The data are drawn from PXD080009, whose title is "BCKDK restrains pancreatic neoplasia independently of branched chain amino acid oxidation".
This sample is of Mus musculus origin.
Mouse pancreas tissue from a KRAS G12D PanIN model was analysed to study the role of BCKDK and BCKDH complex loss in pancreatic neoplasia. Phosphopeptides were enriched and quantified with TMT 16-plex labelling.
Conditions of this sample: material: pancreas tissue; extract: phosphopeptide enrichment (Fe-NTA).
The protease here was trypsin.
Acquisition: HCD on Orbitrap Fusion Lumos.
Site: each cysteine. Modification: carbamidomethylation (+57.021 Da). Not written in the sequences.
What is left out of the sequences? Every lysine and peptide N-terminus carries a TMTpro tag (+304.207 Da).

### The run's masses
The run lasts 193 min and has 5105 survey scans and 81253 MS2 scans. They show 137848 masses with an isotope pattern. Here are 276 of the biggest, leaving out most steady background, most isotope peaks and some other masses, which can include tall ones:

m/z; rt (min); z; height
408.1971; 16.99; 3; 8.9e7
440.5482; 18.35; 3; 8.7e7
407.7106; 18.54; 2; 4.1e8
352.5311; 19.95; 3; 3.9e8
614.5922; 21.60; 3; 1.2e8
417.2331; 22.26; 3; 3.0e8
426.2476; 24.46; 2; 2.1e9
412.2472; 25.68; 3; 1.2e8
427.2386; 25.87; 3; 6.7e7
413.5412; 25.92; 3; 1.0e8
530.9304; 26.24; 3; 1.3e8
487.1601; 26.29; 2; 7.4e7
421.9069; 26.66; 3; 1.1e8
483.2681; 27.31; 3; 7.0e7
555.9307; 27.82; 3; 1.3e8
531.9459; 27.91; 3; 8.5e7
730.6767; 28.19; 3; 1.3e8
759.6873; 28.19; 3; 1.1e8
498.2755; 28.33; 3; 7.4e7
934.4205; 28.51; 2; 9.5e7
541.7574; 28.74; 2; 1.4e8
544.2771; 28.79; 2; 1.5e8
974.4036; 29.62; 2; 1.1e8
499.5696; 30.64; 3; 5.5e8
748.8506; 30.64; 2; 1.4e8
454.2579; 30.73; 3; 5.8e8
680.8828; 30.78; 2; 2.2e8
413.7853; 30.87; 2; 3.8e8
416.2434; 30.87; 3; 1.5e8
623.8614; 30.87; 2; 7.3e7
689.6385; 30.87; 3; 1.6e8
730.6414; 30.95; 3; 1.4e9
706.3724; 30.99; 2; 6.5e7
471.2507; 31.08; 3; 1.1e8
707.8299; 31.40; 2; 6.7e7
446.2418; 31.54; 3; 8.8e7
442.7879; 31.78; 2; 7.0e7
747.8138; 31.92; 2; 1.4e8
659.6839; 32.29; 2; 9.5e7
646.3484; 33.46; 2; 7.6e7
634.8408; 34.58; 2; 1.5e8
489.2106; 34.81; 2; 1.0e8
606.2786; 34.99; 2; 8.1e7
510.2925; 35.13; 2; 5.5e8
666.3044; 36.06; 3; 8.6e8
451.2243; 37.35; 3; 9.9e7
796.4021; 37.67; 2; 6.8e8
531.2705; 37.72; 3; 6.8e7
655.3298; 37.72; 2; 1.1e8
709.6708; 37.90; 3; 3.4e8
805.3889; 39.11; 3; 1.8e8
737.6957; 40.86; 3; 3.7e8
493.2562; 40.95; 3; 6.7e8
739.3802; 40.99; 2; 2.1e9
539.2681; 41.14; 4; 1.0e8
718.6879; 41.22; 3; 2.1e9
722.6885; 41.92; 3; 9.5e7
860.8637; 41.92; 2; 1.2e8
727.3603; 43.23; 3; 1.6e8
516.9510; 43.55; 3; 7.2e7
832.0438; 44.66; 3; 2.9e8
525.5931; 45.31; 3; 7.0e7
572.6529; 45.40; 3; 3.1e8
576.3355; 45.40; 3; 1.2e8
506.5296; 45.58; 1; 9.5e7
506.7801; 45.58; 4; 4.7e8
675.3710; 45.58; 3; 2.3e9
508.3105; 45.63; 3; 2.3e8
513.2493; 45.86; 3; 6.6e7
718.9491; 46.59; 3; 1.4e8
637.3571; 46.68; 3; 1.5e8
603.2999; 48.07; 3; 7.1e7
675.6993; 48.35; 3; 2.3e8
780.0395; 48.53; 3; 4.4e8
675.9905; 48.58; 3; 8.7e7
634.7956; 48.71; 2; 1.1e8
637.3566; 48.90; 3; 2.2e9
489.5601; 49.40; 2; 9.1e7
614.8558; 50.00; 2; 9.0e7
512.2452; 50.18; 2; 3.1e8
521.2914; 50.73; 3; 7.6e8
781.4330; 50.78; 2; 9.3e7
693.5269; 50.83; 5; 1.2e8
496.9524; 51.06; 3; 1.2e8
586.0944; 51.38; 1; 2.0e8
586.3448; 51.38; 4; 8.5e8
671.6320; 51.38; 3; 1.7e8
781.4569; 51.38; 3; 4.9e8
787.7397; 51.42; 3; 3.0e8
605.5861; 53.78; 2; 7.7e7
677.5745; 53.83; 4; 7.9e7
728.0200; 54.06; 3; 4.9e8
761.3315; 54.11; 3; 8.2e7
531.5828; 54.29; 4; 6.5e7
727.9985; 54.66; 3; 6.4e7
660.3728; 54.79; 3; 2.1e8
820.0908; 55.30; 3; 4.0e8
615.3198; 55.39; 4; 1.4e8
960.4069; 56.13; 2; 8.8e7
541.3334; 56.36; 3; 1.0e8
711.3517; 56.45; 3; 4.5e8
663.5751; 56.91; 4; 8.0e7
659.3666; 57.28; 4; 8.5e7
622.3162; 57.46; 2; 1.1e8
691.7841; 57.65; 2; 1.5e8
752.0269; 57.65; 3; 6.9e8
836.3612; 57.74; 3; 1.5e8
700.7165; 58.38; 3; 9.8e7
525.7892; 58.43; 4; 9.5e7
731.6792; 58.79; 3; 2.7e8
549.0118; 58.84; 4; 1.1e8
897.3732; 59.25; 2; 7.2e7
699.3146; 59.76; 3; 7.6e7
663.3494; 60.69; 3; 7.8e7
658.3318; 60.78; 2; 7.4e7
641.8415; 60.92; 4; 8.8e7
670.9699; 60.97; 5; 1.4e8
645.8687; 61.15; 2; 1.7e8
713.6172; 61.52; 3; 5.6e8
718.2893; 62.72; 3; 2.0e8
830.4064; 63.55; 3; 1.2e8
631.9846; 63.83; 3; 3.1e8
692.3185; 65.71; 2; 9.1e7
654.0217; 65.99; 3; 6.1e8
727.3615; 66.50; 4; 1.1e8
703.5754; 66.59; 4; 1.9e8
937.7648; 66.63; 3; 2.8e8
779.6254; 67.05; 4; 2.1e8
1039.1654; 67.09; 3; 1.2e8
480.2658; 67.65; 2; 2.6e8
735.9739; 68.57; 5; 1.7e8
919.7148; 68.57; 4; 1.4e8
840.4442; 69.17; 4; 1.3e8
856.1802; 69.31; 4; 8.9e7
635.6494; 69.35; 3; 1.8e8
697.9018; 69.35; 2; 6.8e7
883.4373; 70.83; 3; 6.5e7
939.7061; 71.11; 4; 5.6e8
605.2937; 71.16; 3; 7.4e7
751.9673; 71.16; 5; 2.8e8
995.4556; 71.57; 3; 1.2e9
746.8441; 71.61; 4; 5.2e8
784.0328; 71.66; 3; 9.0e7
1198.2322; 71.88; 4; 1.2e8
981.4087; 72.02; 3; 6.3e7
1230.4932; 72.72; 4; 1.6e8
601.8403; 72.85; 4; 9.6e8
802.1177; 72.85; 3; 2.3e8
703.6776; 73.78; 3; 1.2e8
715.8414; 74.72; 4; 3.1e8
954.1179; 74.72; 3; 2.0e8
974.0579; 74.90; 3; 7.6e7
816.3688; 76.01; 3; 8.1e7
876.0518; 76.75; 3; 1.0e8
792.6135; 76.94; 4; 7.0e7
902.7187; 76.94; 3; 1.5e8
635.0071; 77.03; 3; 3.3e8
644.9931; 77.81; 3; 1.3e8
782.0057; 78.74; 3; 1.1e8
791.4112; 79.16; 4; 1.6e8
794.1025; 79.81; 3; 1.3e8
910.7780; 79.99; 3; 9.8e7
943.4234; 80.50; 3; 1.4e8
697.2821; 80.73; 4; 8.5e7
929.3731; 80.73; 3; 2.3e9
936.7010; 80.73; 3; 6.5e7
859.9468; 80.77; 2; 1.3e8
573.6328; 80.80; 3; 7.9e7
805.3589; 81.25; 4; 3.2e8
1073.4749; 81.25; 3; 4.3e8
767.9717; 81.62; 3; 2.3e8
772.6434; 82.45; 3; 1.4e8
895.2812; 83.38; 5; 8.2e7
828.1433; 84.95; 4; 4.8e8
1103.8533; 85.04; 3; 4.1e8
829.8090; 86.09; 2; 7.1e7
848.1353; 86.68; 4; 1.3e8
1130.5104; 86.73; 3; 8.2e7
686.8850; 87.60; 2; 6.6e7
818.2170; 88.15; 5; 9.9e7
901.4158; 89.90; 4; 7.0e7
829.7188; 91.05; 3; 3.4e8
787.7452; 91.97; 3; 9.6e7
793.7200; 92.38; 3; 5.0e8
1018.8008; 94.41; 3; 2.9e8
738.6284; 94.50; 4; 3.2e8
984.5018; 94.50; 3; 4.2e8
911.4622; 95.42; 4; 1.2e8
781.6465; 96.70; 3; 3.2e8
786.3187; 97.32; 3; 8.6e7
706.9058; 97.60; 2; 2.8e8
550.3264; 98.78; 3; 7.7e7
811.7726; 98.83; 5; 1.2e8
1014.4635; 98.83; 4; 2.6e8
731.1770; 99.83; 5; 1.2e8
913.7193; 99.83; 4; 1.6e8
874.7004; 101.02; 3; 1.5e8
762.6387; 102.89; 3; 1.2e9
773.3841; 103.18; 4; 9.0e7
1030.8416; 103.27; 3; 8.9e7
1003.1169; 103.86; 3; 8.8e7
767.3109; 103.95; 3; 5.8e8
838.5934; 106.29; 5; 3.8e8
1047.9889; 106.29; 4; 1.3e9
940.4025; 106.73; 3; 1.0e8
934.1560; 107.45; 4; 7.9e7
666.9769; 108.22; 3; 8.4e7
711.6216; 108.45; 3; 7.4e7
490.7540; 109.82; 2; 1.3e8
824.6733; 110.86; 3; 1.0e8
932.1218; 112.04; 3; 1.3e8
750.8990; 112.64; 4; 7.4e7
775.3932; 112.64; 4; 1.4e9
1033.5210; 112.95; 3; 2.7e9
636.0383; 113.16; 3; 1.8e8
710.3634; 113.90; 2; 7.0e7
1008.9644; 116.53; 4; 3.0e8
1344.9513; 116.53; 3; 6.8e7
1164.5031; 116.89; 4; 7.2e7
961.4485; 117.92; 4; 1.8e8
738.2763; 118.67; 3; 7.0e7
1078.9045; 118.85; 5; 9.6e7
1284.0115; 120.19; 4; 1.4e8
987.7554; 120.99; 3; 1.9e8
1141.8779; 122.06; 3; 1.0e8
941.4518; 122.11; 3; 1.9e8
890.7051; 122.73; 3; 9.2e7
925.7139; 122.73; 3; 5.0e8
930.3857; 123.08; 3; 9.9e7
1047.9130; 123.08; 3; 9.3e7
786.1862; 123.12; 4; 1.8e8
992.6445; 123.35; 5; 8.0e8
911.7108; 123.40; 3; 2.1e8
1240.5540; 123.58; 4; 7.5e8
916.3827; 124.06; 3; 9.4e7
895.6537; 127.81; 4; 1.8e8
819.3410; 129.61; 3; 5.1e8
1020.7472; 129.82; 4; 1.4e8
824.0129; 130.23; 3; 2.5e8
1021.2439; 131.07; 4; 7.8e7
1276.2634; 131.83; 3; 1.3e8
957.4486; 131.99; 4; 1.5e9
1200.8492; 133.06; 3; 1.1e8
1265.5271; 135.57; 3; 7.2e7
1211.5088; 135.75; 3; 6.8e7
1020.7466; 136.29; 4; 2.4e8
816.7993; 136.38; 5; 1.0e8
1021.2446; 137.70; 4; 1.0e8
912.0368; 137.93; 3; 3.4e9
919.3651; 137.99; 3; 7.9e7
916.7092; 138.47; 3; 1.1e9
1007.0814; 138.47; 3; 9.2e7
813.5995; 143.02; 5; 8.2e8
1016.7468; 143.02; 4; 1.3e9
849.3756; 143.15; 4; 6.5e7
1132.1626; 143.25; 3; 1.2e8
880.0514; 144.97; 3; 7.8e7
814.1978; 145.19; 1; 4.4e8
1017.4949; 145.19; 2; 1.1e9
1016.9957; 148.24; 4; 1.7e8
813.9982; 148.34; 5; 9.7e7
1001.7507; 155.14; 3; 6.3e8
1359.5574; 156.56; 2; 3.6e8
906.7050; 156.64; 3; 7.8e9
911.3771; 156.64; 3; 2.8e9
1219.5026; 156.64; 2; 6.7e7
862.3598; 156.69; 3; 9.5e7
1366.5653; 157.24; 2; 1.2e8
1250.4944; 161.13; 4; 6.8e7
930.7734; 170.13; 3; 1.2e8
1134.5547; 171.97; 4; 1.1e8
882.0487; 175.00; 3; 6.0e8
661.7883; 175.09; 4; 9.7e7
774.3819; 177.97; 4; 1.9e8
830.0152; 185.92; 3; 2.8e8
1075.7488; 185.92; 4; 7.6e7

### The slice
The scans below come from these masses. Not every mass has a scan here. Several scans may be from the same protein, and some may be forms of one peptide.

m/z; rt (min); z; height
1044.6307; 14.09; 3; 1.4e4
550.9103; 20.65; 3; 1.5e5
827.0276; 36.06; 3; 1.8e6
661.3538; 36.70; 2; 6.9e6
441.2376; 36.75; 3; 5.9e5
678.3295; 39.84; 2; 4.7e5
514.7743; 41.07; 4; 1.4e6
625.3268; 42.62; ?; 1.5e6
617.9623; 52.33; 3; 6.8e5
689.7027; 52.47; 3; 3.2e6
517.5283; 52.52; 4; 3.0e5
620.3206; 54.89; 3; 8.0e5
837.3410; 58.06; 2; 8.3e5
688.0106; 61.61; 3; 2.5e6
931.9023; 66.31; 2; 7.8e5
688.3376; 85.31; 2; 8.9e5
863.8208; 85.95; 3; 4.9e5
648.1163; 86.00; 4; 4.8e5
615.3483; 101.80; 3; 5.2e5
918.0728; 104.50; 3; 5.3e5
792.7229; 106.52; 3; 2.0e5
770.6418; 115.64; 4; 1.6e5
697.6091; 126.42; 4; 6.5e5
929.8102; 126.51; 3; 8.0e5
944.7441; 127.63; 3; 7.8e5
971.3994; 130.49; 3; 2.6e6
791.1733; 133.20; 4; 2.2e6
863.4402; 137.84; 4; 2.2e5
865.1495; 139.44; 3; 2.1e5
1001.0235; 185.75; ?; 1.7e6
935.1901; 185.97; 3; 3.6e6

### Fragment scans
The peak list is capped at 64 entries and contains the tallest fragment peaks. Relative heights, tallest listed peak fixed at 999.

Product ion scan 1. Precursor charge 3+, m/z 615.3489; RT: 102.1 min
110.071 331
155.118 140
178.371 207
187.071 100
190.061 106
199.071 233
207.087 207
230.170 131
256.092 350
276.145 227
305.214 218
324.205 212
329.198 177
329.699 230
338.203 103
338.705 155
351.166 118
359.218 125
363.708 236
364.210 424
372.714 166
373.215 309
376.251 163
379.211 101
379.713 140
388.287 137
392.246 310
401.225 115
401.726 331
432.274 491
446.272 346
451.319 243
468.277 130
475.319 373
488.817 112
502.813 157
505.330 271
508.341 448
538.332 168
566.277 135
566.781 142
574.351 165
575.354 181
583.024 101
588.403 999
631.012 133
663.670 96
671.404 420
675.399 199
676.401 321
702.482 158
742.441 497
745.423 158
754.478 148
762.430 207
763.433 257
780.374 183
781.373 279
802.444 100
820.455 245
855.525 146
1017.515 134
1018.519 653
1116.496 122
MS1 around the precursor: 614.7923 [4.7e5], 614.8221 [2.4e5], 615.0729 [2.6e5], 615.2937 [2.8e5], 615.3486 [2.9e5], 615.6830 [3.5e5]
Candidates: {"AVIPS[+79.9663]HLAYGK": "confident"}
Annotated peaks:
| m/z | ion |
|---|---|
| 110.071 | imm. H |
| 305.214 | whole tag |
| 376.251 | b_1 |
| 446.272 | b_6-H3PO4^2 |
| 451.319 | y_1 |
| 475.319 | b_2 |
| 502.813 | b_7-H3PO4^2 |
| 508.341 | y_2 |
| 538.332 | b_8-H3PO4^2 |
| 588.403 | b_3 |
| 671.404 | y_3 |
| 742.441 | y_4 |
| 754.478 | b_5-H3PO4 |
| 855.525 | y_5 |

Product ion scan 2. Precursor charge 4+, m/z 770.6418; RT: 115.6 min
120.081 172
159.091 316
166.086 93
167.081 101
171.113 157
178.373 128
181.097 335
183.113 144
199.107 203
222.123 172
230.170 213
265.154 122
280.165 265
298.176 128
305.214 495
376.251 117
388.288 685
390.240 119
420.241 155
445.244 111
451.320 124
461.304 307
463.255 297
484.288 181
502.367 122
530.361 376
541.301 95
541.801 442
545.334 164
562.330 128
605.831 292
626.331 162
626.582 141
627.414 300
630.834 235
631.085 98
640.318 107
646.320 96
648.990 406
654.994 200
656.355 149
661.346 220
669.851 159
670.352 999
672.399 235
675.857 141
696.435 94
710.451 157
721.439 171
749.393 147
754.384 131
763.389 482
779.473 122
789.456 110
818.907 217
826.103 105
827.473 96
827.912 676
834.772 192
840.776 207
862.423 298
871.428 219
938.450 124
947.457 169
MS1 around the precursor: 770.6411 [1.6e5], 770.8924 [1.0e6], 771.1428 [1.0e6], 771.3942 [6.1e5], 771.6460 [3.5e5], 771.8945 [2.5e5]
Candidates: no reliable match

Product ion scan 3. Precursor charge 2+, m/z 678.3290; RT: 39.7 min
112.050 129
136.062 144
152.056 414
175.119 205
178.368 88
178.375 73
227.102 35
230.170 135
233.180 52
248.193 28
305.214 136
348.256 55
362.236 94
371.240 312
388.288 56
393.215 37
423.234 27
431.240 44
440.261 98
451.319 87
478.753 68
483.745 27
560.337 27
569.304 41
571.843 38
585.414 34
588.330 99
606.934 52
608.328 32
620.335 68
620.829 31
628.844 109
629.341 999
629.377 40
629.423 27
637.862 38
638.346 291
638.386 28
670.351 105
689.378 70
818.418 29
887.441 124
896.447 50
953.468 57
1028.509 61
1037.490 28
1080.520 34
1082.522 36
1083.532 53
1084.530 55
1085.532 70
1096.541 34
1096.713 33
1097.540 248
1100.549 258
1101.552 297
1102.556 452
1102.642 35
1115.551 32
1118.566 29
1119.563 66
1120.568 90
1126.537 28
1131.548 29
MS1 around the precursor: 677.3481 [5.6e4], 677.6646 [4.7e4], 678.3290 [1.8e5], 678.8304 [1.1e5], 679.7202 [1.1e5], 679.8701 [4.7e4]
Candidates: {"GPETES[+79.9663]PVR": "confident"}
Annotated peaks:
| m/z | ion |
|---|---|
| 175.119 | y_1 |
| 305.214 | whole tag |
| 362.236 | b_1 |
| 371.240 | y_3 |
| 440.261 | y_4-H3PO4 |
| 560.337 | a_3 |
| 569.304 | y_5-H3PO4 |
| 588.330 | b_3 |
| 629.341 | prec-H3PO4^2 |
| 670.351 | y_6-H3PO4 |
| 689.378 | b_4 |
| 818.418 | b_5 |
| 887.441 | b_6-H3PO4 |
| 896.447 | y_8-H3PO4 |

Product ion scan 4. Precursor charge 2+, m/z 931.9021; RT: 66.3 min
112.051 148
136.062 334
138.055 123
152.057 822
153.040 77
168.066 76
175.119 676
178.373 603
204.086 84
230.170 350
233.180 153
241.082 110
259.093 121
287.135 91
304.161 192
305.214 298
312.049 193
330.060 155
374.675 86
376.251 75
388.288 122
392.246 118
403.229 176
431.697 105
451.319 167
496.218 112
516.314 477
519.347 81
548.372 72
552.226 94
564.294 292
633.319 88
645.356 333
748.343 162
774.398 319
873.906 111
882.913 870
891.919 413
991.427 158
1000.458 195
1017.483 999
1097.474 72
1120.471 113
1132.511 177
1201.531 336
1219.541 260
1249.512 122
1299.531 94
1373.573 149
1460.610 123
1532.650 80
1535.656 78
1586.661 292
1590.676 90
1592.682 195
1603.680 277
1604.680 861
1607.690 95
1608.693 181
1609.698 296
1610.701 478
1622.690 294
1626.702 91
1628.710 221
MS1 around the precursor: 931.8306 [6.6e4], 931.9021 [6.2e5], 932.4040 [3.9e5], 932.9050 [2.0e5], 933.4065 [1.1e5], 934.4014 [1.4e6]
Candidates: unassigned

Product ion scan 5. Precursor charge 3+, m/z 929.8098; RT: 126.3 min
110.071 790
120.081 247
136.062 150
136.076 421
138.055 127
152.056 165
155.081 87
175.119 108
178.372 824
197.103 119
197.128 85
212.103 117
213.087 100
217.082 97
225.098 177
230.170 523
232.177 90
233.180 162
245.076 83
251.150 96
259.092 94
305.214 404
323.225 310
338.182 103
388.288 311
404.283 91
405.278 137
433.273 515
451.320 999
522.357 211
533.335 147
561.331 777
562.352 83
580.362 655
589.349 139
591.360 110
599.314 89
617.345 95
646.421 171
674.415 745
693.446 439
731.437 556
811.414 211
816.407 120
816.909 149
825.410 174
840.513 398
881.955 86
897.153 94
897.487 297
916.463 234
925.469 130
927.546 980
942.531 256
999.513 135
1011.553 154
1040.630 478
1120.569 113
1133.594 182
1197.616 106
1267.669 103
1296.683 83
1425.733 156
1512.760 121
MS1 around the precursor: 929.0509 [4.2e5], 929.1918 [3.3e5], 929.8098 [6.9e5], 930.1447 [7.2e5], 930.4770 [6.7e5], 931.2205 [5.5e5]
Candidates: {"QQLGPNS[+79.9663]GEVESHLSFLEK": "confident"}
Annotated peaks:
| m/z | ion |
|---|---|
| 110.071 | imm. H |
| 120.081 | imm. F |
| 155.081 | int(GP) |
| 197.103 | int(SH-CO) |
| 212.103 | int(PN) |
| 217.082 | int(ES) |
| 225.098 | int(SH) |
| 251.150 | int(HL) |
| 305.214 | whole tag |
| 338.182 | int(SHL) |
| 405.278 | a_1 |
| 433.273 | b_1 |
| 451.320 | y_1 |
| 533.335 | a_2 |
| 561.331 | b_2 |
| 562.352 | y_2-H2O |
| 580.362 | y_2 |
| 589.349 | y_7^2 |
| 646.421 | a_3 |
| 674.415 | b_3 |
| 693.446 | y_3 |
| 731.437 | b_4 |
| 825.410 | b_13-H3PO4^2 |
| 840.513 | y_4 |
| 881.955 | b_14-H3PO4^2 |
| 897.153 | prec-H3PO4^3 |
| 925.469 | b_15-H3PO4^2 |
| 927.546 | y_5 |
| 942.531 | b_6 |
| 1011.553 | b_7-H3PO4 |
| 1040.630 | y_6 |
| 1197.616 | b_9-H3PO4 |
| 1296.683 | b_10-H3PO4 |
| 1425.733 | b_11-H3PO4 |
| 1512.760 | b_12-H3PO4 |

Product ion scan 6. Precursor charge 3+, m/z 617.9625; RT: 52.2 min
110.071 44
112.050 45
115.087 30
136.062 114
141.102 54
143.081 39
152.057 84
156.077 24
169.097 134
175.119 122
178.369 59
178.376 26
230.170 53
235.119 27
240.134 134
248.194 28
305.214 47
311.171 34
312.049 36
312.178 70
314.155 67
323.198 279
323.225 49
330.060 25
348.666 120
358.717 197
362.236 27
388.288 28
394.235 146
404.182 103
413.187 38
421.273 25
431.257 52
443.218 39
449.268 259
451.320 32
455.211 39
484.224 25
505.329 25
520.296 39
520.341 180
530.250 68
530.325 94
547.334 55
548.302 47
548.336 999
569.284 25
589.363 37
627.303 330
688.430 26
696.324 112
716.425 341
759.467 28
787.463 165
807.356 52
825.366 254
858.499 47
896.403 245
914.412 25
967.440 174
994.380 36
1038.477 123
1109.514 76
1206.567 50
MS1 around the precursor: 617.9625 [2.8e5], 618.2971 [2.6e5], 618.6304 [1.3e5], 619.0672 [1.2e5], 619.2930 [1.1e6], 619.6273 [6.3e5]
Candidates: {"GSVPAAAAES[+79.9663]PSMHR": "confident"}
Annotated peaks:
| m/z | ion |
|---|---|
| 110.071 | imm. H |
| 115.087 | int(AA-CO) |
| 141.102 | int(PA-CO) |
| 143.081 | int(AA) |
| 169.097 | int(PA) |
| 175.119 | y_1 |
| 240.134 | int(PAA) |
| 305.214 | whole tag |
| 311.171 | int(PAAA) |
| 312.178 | y_2 |
| 314.155 | y_5^2 |
| 348.666 | y_6-H3PO4^2 |
| 362.236 | b_1 |
| 413.187 | y_7-H3PO4^2 |
| 421.273 | a_2 |
| 431.257 | b_2-H2O |
| 443.218 | y_3 |
| 449.268 | b_2 |
| 484.224 | y_9-H3PO4^2 |
| 520.341 | a_3 |
| 530.250 | y_4 |
| 530.325 | b_3-H2O |
| 548.336 | b_3 |
| 627.303 | y_5 |
| 688.430 | a_5 |
| 696.324 | y_6-H3PO4 |
| 716.425 | b_5 |
| 759.467 | a_6 |
| 787.463 | b_6 |
| 825.366 | y_7-H3PO4 |
| 858.499 | b_7 |
| 896.403 | y_8-H3PO4 |
| 967.440 | y_9-H3PO4 |
| 994.380 | y_8 |
| 1038.477 | y_10-H3PO4 |
| 1109.514 | y_11-H3PO4 |
| 1206.567 | y_12-H3PO4 |

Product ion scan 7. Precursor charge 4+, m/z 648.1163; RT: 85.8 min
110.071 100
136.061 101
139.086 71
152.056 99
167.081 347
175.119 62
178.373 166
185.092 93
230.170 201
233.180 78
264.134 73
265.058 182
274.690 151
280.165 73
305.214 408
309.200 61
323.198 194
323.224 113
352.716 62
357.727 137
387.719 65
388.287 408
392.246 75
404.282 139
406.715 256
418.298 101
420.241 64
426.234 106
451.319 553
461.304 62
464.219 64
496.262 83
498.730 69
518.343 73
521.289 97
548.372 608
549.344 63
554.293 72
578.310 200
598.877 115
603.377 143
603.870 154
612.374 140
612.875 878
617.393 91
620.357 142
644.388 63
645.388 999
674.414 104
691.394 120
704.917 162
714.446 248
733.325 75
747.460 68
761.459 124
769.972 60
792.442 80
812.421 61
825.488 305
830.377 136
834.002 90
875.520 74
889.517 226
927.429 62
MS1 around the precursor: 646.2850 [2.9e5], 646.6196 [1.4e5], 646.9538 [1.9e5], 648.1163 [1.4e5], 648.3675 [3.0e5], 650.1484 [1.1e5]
Candidates: {"SEGITKPSLQQPS[+79.9663]PK": "confident"}
Annotated peaks:
| m/z | ion |
|---|---|
| 167.081 | int(PS-H2O) |
| 185.092 | int(PS) |
| 265.058 | int(PS[+79.9663]) |
| 274.690 | y_2^2 |
| 305.214 | whole tag |
| 309.200 | y_3-H3PO4^2 |
| 357.727 | y_4-H3PO4^2 |
| 392.246 | b_1 |
| 406.715 | y_4^2 |
| 426.234 | int(PSLQ) |
| 451.319 | y_1 |
| 521.289 | b_2 |
| 548.372 | y_2 |
| 554.293 | int(PSLQQ) |
| 578.310 | b_3 |
| 603.870 | b_6-H2O^2 |
| 612.875 | b_6^2 |
| 617.393 | y_3-H3PO4 |
| 691.394 | b_4 |
| 704.917 | b_8^2 |
| 714.446 | y_4-H3PO4 |
| 761.459 | b_9^2 |
| 792.442 | b_5 |
| 812.421 | y_4 |
| 825.488 | b_10^2 |
| 889.517 | b_11^2 |

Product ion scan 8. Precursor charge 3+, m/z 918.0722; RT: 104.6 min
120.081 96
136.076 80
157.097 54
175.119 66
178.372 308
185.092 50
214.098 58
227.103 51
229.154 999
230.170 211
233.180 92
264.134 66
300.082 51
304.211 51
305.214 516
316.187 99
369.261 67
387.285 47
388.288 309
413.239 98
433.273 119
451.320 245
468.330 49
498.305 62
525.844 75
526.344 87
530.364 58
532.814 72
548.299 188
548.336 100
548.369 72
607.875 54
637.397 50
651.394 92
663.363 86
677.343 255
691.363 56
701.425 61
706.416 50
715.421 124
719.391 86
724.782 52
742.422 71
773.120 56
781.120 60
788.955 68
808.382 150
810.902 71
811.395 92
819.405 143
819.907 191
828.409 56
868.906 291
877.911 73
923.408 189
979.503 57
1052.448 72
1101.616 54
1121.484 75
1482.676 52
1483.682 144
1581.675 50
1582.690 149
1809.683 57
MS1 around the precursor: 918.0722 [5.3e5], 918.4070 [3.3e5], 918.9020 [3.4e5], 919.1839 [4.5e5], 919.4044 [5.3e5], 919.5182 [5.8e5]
Candidates: {"QDEMDES[+79.9663]DDDLDDKPSPI": "confident"}
Annotated peaks:
| m/z | ion |
|---|---|
| 229.154 | y_2 |
| 305.214 | whole tag |
| 316.187 | y_3 |
| 413.239 | y_4 |
| 433.273 | b_1 |
| 548.299 | b_2 |
| 663.363 | int(DDK) |
| 677.343 | b_3 |
| 808.382 | b_4 |
| 923.408 | b_5 |
| 1052.448 | b_6 |
| 1809.683 | b_13-H3PO4 |

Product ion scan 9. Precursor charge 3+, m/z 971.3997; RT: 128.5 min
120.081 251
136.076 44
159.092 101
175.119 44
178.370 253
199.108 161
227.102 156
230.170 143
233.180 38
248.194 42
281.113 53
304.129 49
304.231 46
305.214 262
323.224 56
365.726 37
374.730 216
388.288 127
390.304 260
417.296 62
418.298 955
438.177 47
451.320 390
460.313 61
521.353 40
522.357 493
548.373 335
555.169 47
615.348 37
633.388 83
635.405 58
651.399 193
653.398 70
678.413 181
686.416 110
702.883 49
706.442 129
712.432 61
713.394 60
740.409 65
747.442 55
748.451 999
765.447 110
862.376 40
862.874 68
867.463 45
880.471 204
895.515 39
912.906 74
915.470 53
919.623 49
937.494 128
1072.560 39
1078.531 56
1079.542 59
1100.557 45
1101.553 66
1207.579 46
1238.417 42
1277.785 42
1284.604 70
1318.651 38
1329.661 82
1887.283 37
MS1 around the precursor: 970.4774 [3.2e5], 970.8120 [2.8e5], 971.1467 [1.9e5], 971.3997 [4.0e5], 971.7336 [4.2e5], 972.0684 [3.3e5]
Candidates: {"LPYSDGYS[+79.9663]DAS[+79.9663]DDS[+79.9663]FPEAK": "probable"}
Annotated peaks:
| m/z | ion |
|---|---|
| 120.081 | imm. F |
| 136.076 | imm. Y |
| 199.108 | int(PE-CO) |
| 227.102 | int(PE) |
| 305.214 | whole tag |
| 365.726 | y_4-H2O^2 |
| 374.730 | y_4^2 |
| 390.304 | a_1 |
| 418.298 | b_1 |
| 451.320 | y_1 |
| 522.357 | y_2 |
| 633.388 | y_3-H2O |
| 651.399 | y_3 |
| 678.413 | b_3 |
| 747.442 | b_4-H2O |
| 748.451 | y_4 |
| 765.447 | b_4 |
| 880.471 | b_5 |
| 895.515 | y_5 |
| 937.494 | b_6 |
| 1072.560 | a_7 |
| 1100.557 | b_7 |
| 1284.604 | b_9-H3PO4 |

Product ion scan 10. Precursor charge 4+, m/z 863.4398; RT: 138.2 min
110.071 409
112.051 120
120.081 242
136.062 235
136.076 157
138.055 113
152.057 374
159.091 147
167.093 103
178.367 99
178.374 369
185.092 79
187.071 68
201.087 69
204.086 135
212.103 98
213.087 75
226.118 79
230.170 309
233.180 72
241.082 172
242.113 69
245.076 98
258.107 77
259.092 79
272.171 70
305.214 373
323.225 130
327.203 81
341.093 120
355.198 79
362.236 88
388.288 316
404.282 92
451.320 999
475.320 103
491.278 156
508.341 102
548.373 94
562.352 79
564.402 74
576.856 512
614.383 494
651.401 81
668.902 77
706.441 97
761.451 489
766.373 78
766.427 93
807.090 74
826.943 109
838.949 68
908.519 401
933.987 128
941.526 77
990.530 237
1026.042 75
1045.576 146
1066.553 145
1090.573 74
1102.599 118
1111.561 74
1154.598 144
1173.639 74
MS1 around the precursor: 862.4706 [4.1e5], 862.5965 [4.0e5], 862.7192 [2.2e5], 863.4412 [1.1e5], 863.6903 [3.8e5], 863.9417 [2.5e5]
Candidates: {"GIGGMKPSMS[+79.9663]DTNLAEAGHFFYK": "possible", "GIGGMKPSMSDT[+79.9663]NLAEAGHFFYK": "unlikely", "GIGGMKPS[+79.9663]MSDTNLAEAGHFFYK": "unlikely"}
Annotated peaks under the best match:
| m/z | ion |
|---|---|
| 110.071 | imm. H |
| 120.081 | imm. F |
| 136.076 | imm. Y |
| 185.092 | int(PS) |
| 201.087 | int(AE) |
| 258.107 | int(EAG) |
| 305.214 | whole tag |
| 362.236 | b_1 |
| 451.320 | y_1 |
| 475.320 | b_2 |
| 576.856 | b_6^2 |
| 614.383 | y_2 |
| 668.902 | b_8^2 |
| 761.451 | y_3 |
| 838.949 | prec-H3PO4^4 |
| 908.519 | y_4 |
| 933.987 | b_13-H3PO4^2 |
| 990.530 | b_14-H3PO4^2 |
| 1026.042 | b_15-H3PO4^2 |
| 1045.576 | y_5 |
| 1090.573 | b_16-H3PO4^2 |
| 1102.599 | y_6 |
| 1154.598 | b_18-H3PO4^2 |
| 1173.639 | y_7 |

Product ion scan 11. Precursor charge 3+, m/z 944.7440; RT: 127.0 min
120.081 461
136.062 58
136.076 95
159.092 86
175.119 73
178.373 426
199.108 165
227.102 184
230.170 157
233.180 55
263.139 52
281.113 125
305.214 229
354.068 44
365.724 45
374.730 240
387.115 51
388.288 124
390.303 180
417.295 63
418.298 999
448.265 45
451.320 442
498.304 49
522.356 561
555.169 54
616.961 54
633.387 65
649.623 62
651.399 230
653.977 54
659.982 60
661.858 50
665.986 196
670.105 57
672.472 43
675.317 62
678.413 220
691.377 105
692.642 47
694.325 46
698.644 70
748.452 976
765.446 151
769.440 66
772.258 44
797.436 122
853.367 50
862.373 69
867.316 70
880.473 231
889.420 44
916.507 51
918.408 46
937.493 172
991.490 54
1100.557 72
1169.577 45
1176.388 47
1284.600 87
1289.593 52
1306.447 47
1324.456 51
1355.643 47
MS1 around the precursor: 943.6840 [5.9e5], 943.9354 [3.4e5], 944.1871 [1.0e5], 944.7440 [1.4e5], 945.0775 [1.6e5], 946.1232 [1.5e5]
Against scan 9, this peptide measures about 79.97 Da lighter. Recurring here: scan 9's b_5, b_6, b_7, y_1, y_2, y_3, y_4 and y_4^2.
Candidates: {"LPYSDGYS[+79.9663]DAS[+79.9663]DDSFPEAK": "likely", "LPYSDGYS[+79.9663]DASDDS[+79.9663]FPEAK": "unlikely", "LPYSDGYSDAS[+79.9663]DDS[+79.9663]FPEAK": "unlikely"}
Annotated peaks under the best match:
| m/z | ion |
|---|---|
| 120.081 | imm. F |
| 136.076 | imm. Y |
| 199.108 | int(PE-CO) |
| 227.102 | int(PE) |
| 305.214 | whole tag |
| 354.068 | int(S[+79.9663]DA) |
| 365.724 | y_4-H2O^2 |
| 374.730 | y_4^2 |
| 390.303 | a_1 |
| 418.298 | b_1 |
| 448.265 | y_5^2 |
| 451.320 | y_1 |
| 522.356 | y_2 |
| 633.387 | y_3-H2O |
| 651.399 | y_3 |
| 678.413 | b_3 |
| 748.452 | y_4 |
| 765.446 | b_4 |
| 880.473 | b_5 |
| 937.493 | b_6 |
| 1100.557 | b_7 |
| 1169.577 | b_8-H3PO4 |
| 1284.600 | b_9-H3PO4 |
| 1355.643 | b_10-H3PO4 |

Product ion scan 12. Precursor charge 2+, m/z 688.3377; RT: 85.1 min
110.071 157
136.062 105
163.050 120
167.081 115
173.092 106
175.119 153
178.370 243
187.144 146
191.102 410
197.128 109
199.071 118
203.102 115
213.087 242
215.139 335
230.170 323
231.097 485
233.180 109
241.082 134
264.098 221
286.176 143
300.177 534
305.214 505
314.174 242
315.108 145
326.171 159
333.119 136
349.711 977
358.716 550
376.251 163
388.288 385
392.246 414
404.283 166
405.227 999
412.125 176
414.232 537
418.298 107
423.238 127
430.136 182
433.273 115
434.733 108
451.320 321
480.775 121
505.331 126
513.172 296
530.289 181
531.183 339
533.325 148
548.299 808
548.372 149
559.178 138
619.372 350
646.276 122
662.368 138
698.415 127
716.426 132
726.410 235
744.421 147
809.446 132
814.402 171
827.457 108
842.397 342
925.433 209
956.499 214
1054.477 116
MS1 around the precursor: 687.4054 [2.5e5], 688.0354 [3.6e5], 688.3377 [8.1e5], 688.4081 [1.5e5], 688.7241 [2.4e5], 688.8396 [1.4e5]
Candidates: {"SINPFGNS[+79.9663]R": "probable"}
Annotated peaks:
| m/z | ion |
|---|---|
| 175.119 | y_1 |
| 305.214 | whole tag |
| 392.246 | b_1 |
| 505.331 | b_2 |
| 619.372 | b_3 |
| 698.415 | b_4-H2O |
| 716.426 | b_4 |

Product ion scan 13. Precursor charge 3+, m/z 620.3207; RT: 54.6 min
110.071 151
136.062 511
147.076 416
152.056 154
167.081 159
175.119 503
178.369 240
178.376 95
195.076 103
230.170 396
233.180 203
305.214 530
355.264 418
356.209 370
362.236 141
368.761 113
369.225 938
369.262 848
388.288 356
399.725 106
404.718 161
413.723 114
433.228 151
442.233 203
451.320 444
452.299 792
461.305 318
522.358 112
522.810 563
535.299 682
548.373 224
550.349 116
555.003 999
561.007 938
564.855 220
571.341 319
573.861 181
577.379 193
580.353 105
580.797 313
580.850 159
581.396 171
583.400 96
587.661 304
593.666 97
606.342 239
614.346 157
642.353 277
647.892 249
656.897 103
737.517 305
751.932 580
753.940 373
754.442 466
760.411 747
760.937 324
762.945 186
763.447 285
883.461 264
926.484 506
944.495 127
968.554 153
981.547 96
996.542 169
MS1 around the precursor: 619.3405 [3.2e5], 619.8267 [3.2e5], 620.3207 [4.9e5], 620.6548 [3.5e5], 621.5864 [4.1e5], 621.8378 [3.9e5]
Candidates: {"KPS[+79.9663]PQPS[+79.9663]PPR": "possible"}
Annotated peaks:
| m/z | ion |
|---|---|
| 175.119 | y_1 |
| 305.214 | whole tag |
| 369.225 | y_3 |
| 369.262 | b_1^2 |
| 452.299 | b_3-H3PO4^2 |
| 535.299 | y_5-H3PO4 |
| 564.855 | b_5-H3PO4^2 |
| 587.661 | prec-H3PO4^3 |
| 737.517 | b_1 |
| 760.411 | y_7-H3PO4 |

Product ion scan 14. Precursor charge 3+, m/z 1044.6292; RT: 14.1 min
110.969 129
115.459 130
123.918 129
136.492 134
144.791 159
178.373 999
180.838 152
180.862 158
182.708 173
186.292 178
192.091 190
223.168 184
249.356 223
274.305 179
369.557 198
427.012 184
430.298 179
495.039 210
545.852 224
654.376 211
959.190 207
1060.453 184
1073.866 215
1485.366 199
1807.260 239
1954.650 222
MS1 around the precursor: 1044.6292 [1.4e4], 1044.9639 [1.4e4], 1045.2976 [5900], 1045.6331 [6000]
Candidates: not identified

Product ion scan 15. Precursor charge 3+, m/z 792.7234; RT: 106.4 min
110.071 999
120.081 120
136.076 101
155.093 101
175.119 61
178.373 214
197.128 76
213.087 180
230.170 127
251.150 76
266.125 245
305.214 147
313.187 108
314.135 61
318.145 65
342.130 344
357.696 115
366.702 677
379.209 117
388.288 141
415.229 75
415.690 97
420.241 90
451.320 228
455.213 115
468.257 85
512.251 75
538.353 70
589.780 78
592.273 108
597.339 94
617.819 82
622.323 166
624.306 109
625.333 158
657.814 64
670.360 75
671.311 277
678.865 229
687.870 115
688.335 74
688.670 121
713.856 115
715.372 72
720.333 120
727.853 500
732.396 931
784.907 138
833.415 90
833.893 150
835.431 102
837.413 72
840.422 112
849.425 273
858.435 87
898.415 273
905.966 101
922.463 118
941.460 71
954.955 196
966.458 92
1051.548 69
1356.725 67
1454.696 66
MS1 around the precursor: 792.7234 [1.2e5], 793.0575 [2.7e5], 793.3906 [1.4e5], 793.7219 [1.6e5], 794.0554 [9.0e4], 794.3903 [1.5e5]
Candidates: {"DRSS[+79.9663]PPPGYIPDELHQIA": "probable", "DRS[+79.9663]SPPPGYIPDELHQIA": "unlikely"}
Annotated peaks under the best match:
| m/z | ion |
|---|---|
| 110.071 | imm. H |
| 136.076 | imm. Y |
| 213.087 | int(PD) |
| 251.150 | int(LH) |
| 266.125 | int(HQ) |
| 305.214 | whole tag |
| 313.187 | y_3-H2O |
| 318.145 | int(PGY) |
| 342.130 | int(PDE) |
| 366.702 | b_4-H3PO4^2 |
| 379.209 | int(LHQ) |
| 415.229 | b_5-H3PO4^2 |
| 415.690 | b_4^2 |
| 420.241 | b_1 |
| 455.213 | b_5-H2O^2 |
| 468.257 | y_4 |
| 512.251 | int(PPPGY) |
| 589.780 | b_8^2 |
| 592.273 | int(PDELH) |
| 622.323 | b_9-H3PO4^2 |
| 625.333 | int(PPPGYI) |
| 671.311 | b_9^2 |
| 678.865 | b_10-H3PO4^2 |
| 720.333 | int(PDELHQ) |
| 727.853 | b_10^2 |
| 732.396 | b_4-H3PO4 |
| 784.907 | b_12-H3PO4^2 |
| 833.893 | b_12^2 |
| 849.425 | b_13-H3PO4^2 |
| 898.415 | b_13^2 |
| 905.966 | b_14-H3PO4^2 |
| 922.463 | y_8 |
| 954.955 | b_14^2 |
| 1356.725 | b_10-H3PO4 |
| 1454.696 | b_10 |

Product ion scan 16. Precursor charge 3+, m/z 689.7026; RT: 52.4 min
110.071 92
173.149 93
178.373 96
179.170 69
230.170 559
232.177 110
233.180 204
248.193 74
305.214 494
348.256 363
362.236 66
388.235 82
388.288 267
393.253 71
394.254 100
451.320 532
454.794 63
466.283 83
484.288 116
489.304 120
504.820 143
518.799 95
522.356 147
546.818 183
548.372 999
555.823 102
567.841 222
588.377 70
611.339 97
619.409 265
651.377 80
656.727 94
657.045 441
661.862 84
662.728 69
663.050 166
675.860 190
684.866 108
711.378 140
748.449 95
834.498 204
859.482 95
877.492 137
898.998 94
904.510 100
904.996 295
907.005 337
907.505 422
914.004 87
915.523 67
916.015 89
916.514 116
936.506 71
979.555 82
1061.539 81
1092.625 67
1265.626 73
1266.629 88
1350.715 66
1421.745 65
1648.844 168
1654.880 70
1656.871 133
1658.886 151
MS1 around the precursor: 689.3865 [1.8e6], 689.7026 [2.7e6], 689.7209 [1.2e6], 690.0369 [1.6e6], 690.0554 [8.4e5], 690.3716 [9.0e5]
Candidates: {"GKNS[+79.9663]DEEAPK": "confident"}
Annotated peaks:
| m/z | ion |
|---|---|
| 305.214 | whole tag |
| 362.236 | b_1 |
| 451.320 | y_1 |
| 454.794 | b_3^2 |
| 489.304 | b_4-H3PO4^2 |
| 546.818 | b_5-H3PO4^2 |
| 548.372 | y_2 |
| 611.339 | b_6-H3PO4^2 |
| 619.409 | y_3 |
| 657.045 | prec-H3PO4^3 |
| 675.860 | b_7-H3PO4^2 |
| 711.378 | b_8-H3PO4^2 |
| 748.449 | y_4 |
| 859.482 | y_5-H2O |
| 877.492 | y_5 |
| 1061.539 | y_7-H3PO4 |
| 1092.625 | b_5-H3PO4 |
| 1350.715 | b_7-H3PO4 |
| 1421.745 | b_8-H3PO4 |

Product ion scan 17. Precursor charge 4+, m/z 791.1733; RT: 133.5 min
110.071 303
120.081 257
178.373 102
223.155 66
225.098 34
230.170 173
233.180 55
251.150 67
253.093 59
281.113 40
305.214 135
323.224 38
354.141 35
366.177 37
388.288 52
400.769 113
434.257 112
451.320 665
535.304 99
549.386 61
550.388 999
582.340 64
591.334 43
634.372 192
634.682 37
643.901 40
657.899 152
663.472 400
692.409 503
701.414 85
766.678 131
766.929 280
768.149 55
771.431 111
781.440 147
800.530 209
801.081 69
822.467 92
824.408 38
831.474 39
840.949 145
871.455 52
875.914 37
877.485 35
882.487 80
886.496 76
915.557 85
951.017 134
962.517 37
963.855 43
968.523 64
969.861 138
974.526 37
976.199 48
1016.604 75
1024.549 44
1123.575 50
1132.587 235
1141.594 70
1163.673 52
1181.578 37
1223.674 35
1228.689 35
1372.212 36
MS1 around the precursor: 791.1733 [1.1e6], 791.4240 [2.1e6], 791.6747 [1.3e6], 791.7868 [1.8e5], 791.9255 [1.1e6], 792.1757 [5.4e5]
Candidates: {"ETVFTKS[+79.9663]PYQEFTDHLVK": "confident"}
Annotated peaks:
| m/z | ion |
|---|---|
| 110.071 | imm. H |
| 120.081 | imm. F |
| 223.155 | int(HL-CO) |
| 225.098 | int(DH-CO) |
| 251.150 | int(HL) |
| 253.093 | int(DH) |
| 305.214 | whole tag |
| 354.141 | int(TDH) |
| 366.177 | int(DHL) |
| 400.769 | y_4^2 |
| 434.257 | b_1 |
| 451.320 | y_1 |
| 535.304 | b_2 |
| 550.388 | y_2 |
| 582.340 | y_7^2 |
| 634.372 | b_3 |
| 657.899 | b_6^2 |
| 663.472 | y_3 |
| 692.409 | b_7-H3PO4^2 |
| 766.678 | prec-H3PO4^4 |
| 766.929 | prec-H3PO4^4 13C |
| 781.440 | b_4 |
| 800.530 | y_4 |
| 822.467 | b_9-H3PO4^2 |
| 840.949 | y_11^2 |
| 871.455 | b_9^2 |
| 882.487 | b_5 |
| 886.496 | b_10-H3PO4^2 |
| 915.557 | y_5 |
| 951.017 | b_11-H3PO4^2 |
| 1016.604 | y_6 |
| 1024.549 | b_12-H3PO4^2 |
| 1132.587 | b_14-H3PO4^2 |
| 1163.673 | y_7 |
| 1181.578 | b_14^2 |

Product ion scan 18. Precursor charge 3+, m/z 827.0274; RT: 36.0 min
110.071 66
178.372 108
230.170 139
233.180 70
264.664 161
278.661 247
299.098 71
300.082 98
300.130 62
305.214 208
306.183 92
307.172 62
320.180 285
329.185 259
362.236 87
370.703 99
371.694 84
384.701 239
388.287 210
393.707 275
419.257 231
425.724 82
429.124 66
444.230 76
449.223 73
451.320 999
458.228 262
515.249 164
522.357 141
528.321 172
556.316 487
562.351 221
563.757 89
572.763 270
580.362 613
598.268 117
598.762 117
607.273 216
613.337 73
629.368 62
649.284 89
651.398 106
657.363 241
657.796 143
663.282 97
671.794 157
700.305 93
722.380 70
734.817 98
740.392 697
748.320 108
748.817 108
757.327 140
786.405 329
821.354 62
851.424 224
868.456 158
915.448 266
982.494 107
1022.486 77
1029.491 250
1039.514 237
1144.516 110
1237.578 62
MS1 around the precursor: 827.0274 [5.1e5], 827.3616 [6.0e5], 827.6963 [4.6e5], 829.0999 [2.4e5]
Candidates: {"GGHTEENDS[+79.9663]EGNQCEK": "confident"}
Annotated peaks:
| m/z | ion |
|---|---|
| 110.071 | imm. H |
| 278.661 | b_3^2 |
| 300.130 | int(GNQ) |
| 305.214 | whole tag |
| 320.180 | b_4-H2O^2 |
| 329.185 | b_4^2 |
| 362.236 | b_1 |
| 370.703 | y_3^2 |
| 384.701 | b_5-H2O^2 |
| 393.707 | b_5^2 |
| 419.257 | b_2 |
| 425.724 | y_4-H2O^2 |
| 449.223 | b_6-H2O^2 |
| 451.320 | y_1 |
| 458.228 | b_6^2 |
| 515.249 | b_7^2 |
| 528.321 | a_3 |
| 556.316 | b_3 |
| 562.351 | y_2-H2O |
| 563.757 | b_8-H2O^2 |
| 572.763 | b_8^2 |
| 580.362 | y_2 |
| 607.273 | b_9-H3PO4^2 |
| 629.368 | a_4 |
| 657.363 | b_4 |
| 671.794 | b_10-H3PO4^2 |
| 700.305 | b_11-H3PO4^2 |
| 722.380 | y_3-H2O |
| 740.392 | y_3 |
| 757.327 | b_12-H3PO4^2 |
| 786.405 | b_5 |
| 821.354 | prec-NH3^3 |
| 851.424 | y_4-NH3 |
| 868.456 | y_4 |
| 915.448 | b_6 |
| 982.494 | y_5 |
| 1022.486 | y_6-NH3 |
| 1029.491 | b_7 |
| 1039.514 | y_6 |
| 1144.516 | b_8 |
| 1237.578 | y_8-H3PO4 |

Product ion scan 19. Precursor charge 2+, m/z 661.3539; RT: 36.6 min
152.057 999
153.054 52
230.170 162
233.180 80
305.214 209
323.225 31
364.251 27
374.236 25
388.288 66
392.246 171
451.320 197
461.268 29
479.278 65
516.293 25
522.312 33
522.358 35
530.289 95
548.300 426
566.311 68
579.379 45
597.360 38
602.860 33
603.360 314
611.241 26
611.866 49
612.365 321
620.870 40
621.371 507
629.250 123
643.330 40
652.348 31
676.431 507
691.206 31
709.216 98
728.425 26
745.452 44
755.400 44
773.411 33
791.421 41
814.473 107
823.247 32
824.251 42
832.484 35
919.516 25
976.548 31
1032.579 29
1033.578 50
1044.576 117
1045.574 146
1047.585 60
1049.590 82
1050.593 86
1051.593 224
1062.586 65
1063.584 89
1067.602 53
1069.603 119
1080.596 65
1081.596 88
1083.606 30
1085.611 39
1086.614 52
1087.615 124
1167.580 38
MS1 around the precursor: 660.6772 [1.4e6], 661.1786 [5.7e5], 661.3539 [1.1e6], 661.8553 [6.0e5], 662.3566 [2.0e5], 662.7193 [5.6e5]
Candidates: {"SSS[+79.9663]PGAK": "confident"}
Annotated peaks:
| m/z | ion |
|---|---|
| 305.214 | whole tag |
| 364.251 | a_1 |
| 392.246 | b_1 |
| 451.320 | y_1 |
| 461.268 | b_2-H2O |
| 479.278 | b_2 |
| 522.358 | y_2 |
| 548.300 | b_3-H3PO4 |
| 579.379 | y_3 |
| 612.365 | prec-H3PO4^2 |
| 652.348 | prec-H2O^2 |
| 676.431 | y_4 |
| 745.452 | y_5-H3PO4 |
| 773.411 | b_6-H3PO4 |
| 832.484 | y_6-H3PO4 |

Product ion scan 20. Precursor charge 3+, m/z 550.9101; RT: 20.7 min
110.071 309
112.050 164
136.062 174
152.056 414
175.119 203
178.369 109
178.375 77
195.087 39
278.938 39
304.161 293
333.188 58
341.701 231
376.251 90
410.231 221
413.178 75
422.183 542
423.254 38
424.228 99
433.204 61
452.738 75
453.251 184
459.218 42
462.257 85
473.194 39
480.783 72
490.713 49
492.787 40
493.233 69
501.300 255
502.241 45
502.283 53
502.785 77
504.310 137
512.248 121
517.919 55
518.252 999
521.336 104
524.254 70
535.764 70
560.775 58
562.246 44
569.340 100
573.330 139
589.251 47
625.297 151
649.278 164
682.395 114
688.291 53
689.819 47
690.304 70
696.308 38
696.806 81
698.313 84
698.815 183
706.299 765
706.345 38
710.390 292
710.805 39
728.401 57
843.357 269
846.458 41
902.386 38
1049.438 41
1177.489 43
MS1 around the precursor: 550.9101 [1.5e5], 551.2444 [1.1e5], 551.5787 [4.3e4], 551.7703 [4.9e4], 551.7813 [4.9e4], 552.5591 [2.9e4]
Candidates: {"AQS[+79.9663]HHGSEEER": "confident"}
Annotated peaks:
| m/z | ion |
|---|---|
| 110.071 | imm. H |
| 175.119 | y_1 |
| 195.087 | int(HG) |
| 304.161 | y_2 |
| 376.251 | b_1 |
| 413.178 | y_7-H2O^2 |
| 422.183 | y_7^2 |
| 424.228 | b_5-H3PO4^2 |
| 433.204 | y_3 |
| 452.738 | b_6-H3PO4^2 |
| 490.713 | y_8^2 |
| 504.310 | b_2 |
| 518.252 | prec-H3PO4^3 |
| 560.775 | b_8-H3PO4^2 |
| 562.246 | y_4 |
| 573.330 | b_3-H3PO4 |
| 589.251 | y_10-H3PO4^2 |
| 625.297 | b_9-H3PO4^2 |
| 649.278 | y_5 |
| 688.291 | y_6-H2O |
| 689.819 | b_10-H3PO4^2 |
| 706.299 | y_6 |
| 710.390 | b_4-H3PO4 |
| 843.357 | y_7 |
| 1049.438 | y_9-H3PO4 |
| 1177.489 | y_10-H3PO4 |

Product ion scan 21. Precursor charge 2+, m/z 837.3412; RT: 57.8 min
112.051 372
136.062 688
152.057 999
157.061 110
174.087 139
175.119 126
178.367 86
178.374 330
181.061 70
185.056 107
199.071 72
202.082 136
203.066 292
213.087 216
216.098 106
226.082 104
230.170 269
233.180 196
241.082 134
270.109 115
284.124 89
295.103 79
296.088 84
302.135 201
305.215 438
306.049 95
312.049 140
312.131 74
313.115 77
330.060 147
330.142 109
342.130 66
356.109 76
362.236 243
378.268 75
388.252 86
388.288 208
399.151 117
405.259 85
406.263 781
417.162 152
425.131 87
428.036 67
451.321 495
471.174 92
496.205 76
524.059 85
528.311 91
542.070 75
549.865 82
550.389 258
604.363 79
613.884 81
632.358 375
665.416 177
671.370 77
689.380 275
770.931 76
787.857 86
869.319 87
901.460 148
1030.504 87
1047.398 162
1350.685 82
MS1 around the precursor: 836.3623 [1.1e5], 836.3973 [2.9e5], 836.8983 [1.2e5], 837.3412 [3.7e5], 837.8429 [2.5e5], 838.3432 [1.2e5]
Candidates: {"TPEGPDEEDVS[+79.9663]D": "confident"}
Annotated peaks:
| m/z | ion |
|---|---|
| 203.066 | y_2-H3PO4 |
| 270.109 | int(GPD) |
| 284.124 | int(PEG) |
| 302.135 | y_3-H3PO4 |
| 305.215 | whole tag |
| 342.130 | int(PDE) |
| 378.268 | a_1 |
| 399.151 | int(EGPD) |
| 406.263 | b_1 |
| 417.162 | y_4-H3PO4 |
| 471.174 | int(PDEE) |
| 496.205 | int(PEGPD) |
| 604.363 | a_3 |
| 632.358 | b_3 |
| 671.370 | b_4-H2O |
| 689.380 | b_4 |
| 901.460 | b_6 |
| 1030.504 | b_7 |

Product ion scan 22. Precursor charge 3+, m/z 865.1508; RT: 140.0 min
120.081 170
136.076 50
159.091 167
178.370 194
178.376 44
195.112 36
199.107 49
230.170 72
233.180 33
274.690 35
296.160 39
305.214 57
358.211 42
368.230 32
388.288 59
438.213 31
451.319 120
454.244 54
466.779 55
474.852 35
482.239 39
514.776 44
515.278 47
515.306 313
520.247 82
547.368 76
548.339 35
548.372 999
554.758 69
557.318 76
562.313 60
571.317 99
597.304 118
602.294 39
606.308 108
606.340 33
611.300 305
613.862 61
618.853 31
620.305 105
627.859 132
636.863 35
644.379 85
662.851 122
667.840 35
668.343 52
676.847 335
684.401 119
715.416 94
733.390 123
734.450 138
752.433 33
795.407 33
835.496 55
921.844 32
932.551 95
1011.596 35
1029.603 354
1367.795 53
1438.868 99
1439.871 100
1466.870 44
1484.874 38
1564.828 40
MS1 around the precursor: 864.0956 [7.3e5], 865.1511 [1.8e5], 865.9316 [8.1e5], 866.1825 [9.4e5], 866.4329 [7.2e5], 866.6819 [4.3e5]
Candidates: {"RNS[+79.9663]APESILLVPPTWPK": "confident"}
Annotated peaks:
| m/z | ion |
|---|---|
| 159.091 | imm. W |
| 195.112 | int(PP) |
| 199.107 | int(PT) |
| 274.690 | y_2^2 |
| 296.160 | int(PPT) |
| 305.214 | whole tag |
| 358.211 | b_4-H3PO4^2 |
| 451.319 | y_1 |
| 466.779 | y_5^2 |
| 482.239 | int(PPTW) |
| 514.776 | b_7-H3PO4^2 |
| 515.278 | b_7-H3PO4^2 13C |
| 515.306 | y_6^2 |
| 520.247 | b_6^2 |
| 547.368 | a_2 |
| 548.372 | y_2 |
| 554.758 | b_7-H2O^2 |
| 571.317 | b_8-H3PO4^2 |
| 611.300 | b_8-H2O^2 |
| 620.305 | b_8^2 |
| 627.859 | b_9-H3PO4^2 |
| 644.379 | b_3-H3PO4 |
| 667.840 | b_9-H2O^2 |
| 668.343 | b_9-H2O^2 13C |
| 676.847 | b_9^2 |
| 684.401 | b_10-H3PO4^2 |
| 715.416 | b_4-H3PO4 |
| 733.390 | b_10^2 |
| 734.450 | y_3 |
| 835.496 | y_4 |
| 932.551 | y_5 |
| 1011.596 | y_6-H2O |
| 1029.603 | y_6 |
| 1367.795 | b_10-H3PO4 |
| 1466.870 | b_11-H3PO4 |
| 1564.828 | b_11 |

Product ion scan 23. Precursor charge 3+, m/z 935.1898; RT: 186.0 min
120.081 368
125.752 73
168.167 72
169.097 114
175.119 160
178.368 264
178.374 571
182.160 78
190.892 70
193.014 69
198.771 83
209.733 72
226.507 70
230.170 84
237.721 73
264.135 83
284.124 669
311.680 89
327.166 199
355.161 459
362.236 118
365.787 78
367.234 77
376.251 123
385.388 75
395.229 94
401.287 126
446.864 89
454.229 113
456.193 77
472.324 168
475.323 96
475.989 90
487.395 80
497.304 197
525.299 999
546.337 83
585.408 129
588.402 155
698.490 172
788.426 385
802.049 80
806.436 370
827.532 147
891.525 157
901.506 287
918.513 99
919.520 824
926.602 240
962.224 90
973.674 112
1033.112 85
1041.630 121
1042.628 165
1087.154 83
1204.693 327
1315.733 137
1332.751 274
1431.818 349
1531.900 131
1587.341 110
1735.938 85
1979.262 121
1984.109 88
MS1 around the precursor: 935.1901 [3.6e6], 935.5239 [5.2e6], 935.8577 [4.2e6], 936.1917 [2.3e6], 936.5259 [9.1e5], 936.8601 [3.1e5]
Candidates: {"GYPPSIPADAVVQYDVELIALIR": "confident"}
Annotated peaks:
| m/z | ion |
|---|---|
| 169.097 | int(PA) |
| 175.119 | y_1 |
| 284.124 | int(PAD) |
| 355.161 | int(PADA) |
| 362.236 | b_1 |
| 395.229 | int(PPSI) |
| 401.287 | y_3 |
| 454.229 | int(PADAV) |
| 472.324 | y_4 |
| 497.304 | a_2 |
| 525.299 | b_2 |
| 585.408 | y_5 |
| 698.490 | y_6 |
| 788.426 | b_5-H2O |
| 806.436 | b_5 |
| 827.532 | y_7 |
| 891.525 | a_6 |
| 901.506 | b_6-H2O |
| 919.520 | b_6 |
| 926.602 | y_8 |
| 1041.630 | y_9 |
| 1204.693 | y_10 |
| 1315.733 | y_11-NH3 |
| 1332.751 | y_11 |
| 1431.818 | y_12 |

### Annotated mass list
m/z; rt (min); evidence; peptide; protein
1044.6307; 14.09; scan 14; not assigned; -
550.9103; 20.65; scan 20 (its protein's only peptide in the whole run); AQS[+79.9663]HHGSEEER; Pxk (rests on one peptide)
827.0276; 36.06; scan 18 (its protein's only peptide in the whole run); GGHTEENDS[+79.9663]EGNQCEK; Zfp869 (rests on one peptide)
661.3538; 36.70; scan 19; SSS[+79.9663]PGAK; Nfatc2
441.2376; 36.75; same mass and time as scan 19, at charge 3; SSS[+79.9663]PGAK; Nfatc2
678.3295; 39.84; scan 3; GPETES[+79.9663]PVR; Fkbp11
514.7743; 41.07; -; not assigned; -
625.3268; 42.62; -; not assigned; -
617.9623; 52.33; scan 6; GSVPAAAAES[+79.9663]PSMHR; Pclo
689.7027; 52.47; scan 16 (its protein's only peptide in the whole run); GKNS[+79.9663]DEEAPK; Ing4 (rests on one peptide)
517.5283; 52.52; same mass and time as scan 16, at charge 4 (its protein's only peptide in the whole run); GKNS[+79.9663]DEEAPK; Ing4 (rests on one peptide)
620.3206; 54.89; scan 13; KPS[+79.9663]PQPS[+79.9663]PPR (uncertain); Ccnk, if the peptide is right
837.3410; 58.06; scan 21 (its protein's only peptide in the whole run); TPEGPDEEDVS[+79.9663]D; Fgd2 (rests on one peptide)
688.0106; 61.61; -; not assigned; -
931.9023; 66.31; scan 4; not assigned; -
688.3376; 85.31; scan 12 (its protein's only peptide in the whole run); SINPFGNS[+79.9663]R; Clcn3 (or a close relative) (rests on one peptide)
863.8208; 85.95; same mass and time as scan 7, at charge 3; SEGITKPSLQQPS[+79.9663]PK; Pclo
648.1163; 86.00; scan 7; SEGITKPSLQQPS[+79.9663]PK; Pclo
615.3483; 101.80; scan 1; AVIPS[+79.9663]HLAYGK; Fkbp11
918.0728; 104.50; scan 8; QDEMDES[+79.9663]DDDLDDKPSPI; Asap1
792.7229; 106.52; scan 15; DRSS[+79.9663]PPPGYIPDELHQIA (site uncertain); Map3k2
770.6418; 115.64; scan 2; not assigned; -
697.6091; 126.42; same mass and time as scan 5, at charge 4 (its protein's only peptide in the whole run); QQLGPNS[+79.9663]GEVESHLSFLEK; Apoa4 (rests on one peptide)
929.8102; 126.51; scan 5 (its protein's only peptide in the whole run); QQLGPNS[+79.9663]GEVESHLSFLEK; Apoa4 (rests on one peptide)
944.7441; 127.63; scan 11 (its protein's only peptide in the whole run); LPYSDGYS[+79.9663]DAS[+79.9663]DDSFPEAK (site uncertain); Ctps2 (rests on one peptide)
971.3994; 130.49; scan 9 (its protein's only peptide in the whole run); LPYSDGYS[+79.9663]DAS[+79.9663]DDS[+79.9663]FPEAK; Ctps2 (rests on one peptide)
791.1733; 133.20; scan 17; ETVFTKS[+79.9663]PYQEFTDHLVK; Rps2
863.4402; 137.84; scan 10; GIGGMKPSMS[+79.9663]DTNLAEAGHFFYK (site uncertain); Pclo
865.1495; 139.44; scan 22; RNS[+79.9663]APESILLVPPTWPK; Nfatc2
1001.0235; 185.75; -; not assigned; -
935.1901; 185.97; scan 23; GYPPSIPADAVVQYDVELIALIR; Fkbp11

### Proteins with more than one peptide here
- Scans 1, 3 and 23: 3 peptides of Peptidyl-prolyl cis-trans isomerase FKBP11 (Fkbp11, Q9D1M7). These scans cover residues 28-36, 111-121 and 123-145 of its 201 residues.
- Scans 6, 7 and 10: 3 peptides of Protein piccolo (Pclo, Q9QYX7). These scans cover residues 66-80, 200-214 and 2915-2937 of its 5068 residues.
- Scans 19 and 22: 2 peptides of Nuclear factor of activated T-cells, cytoplasmic 2 (Nfatc2, Q60591). These scans cover residues 247-253 and 363-379 of its 927 residues.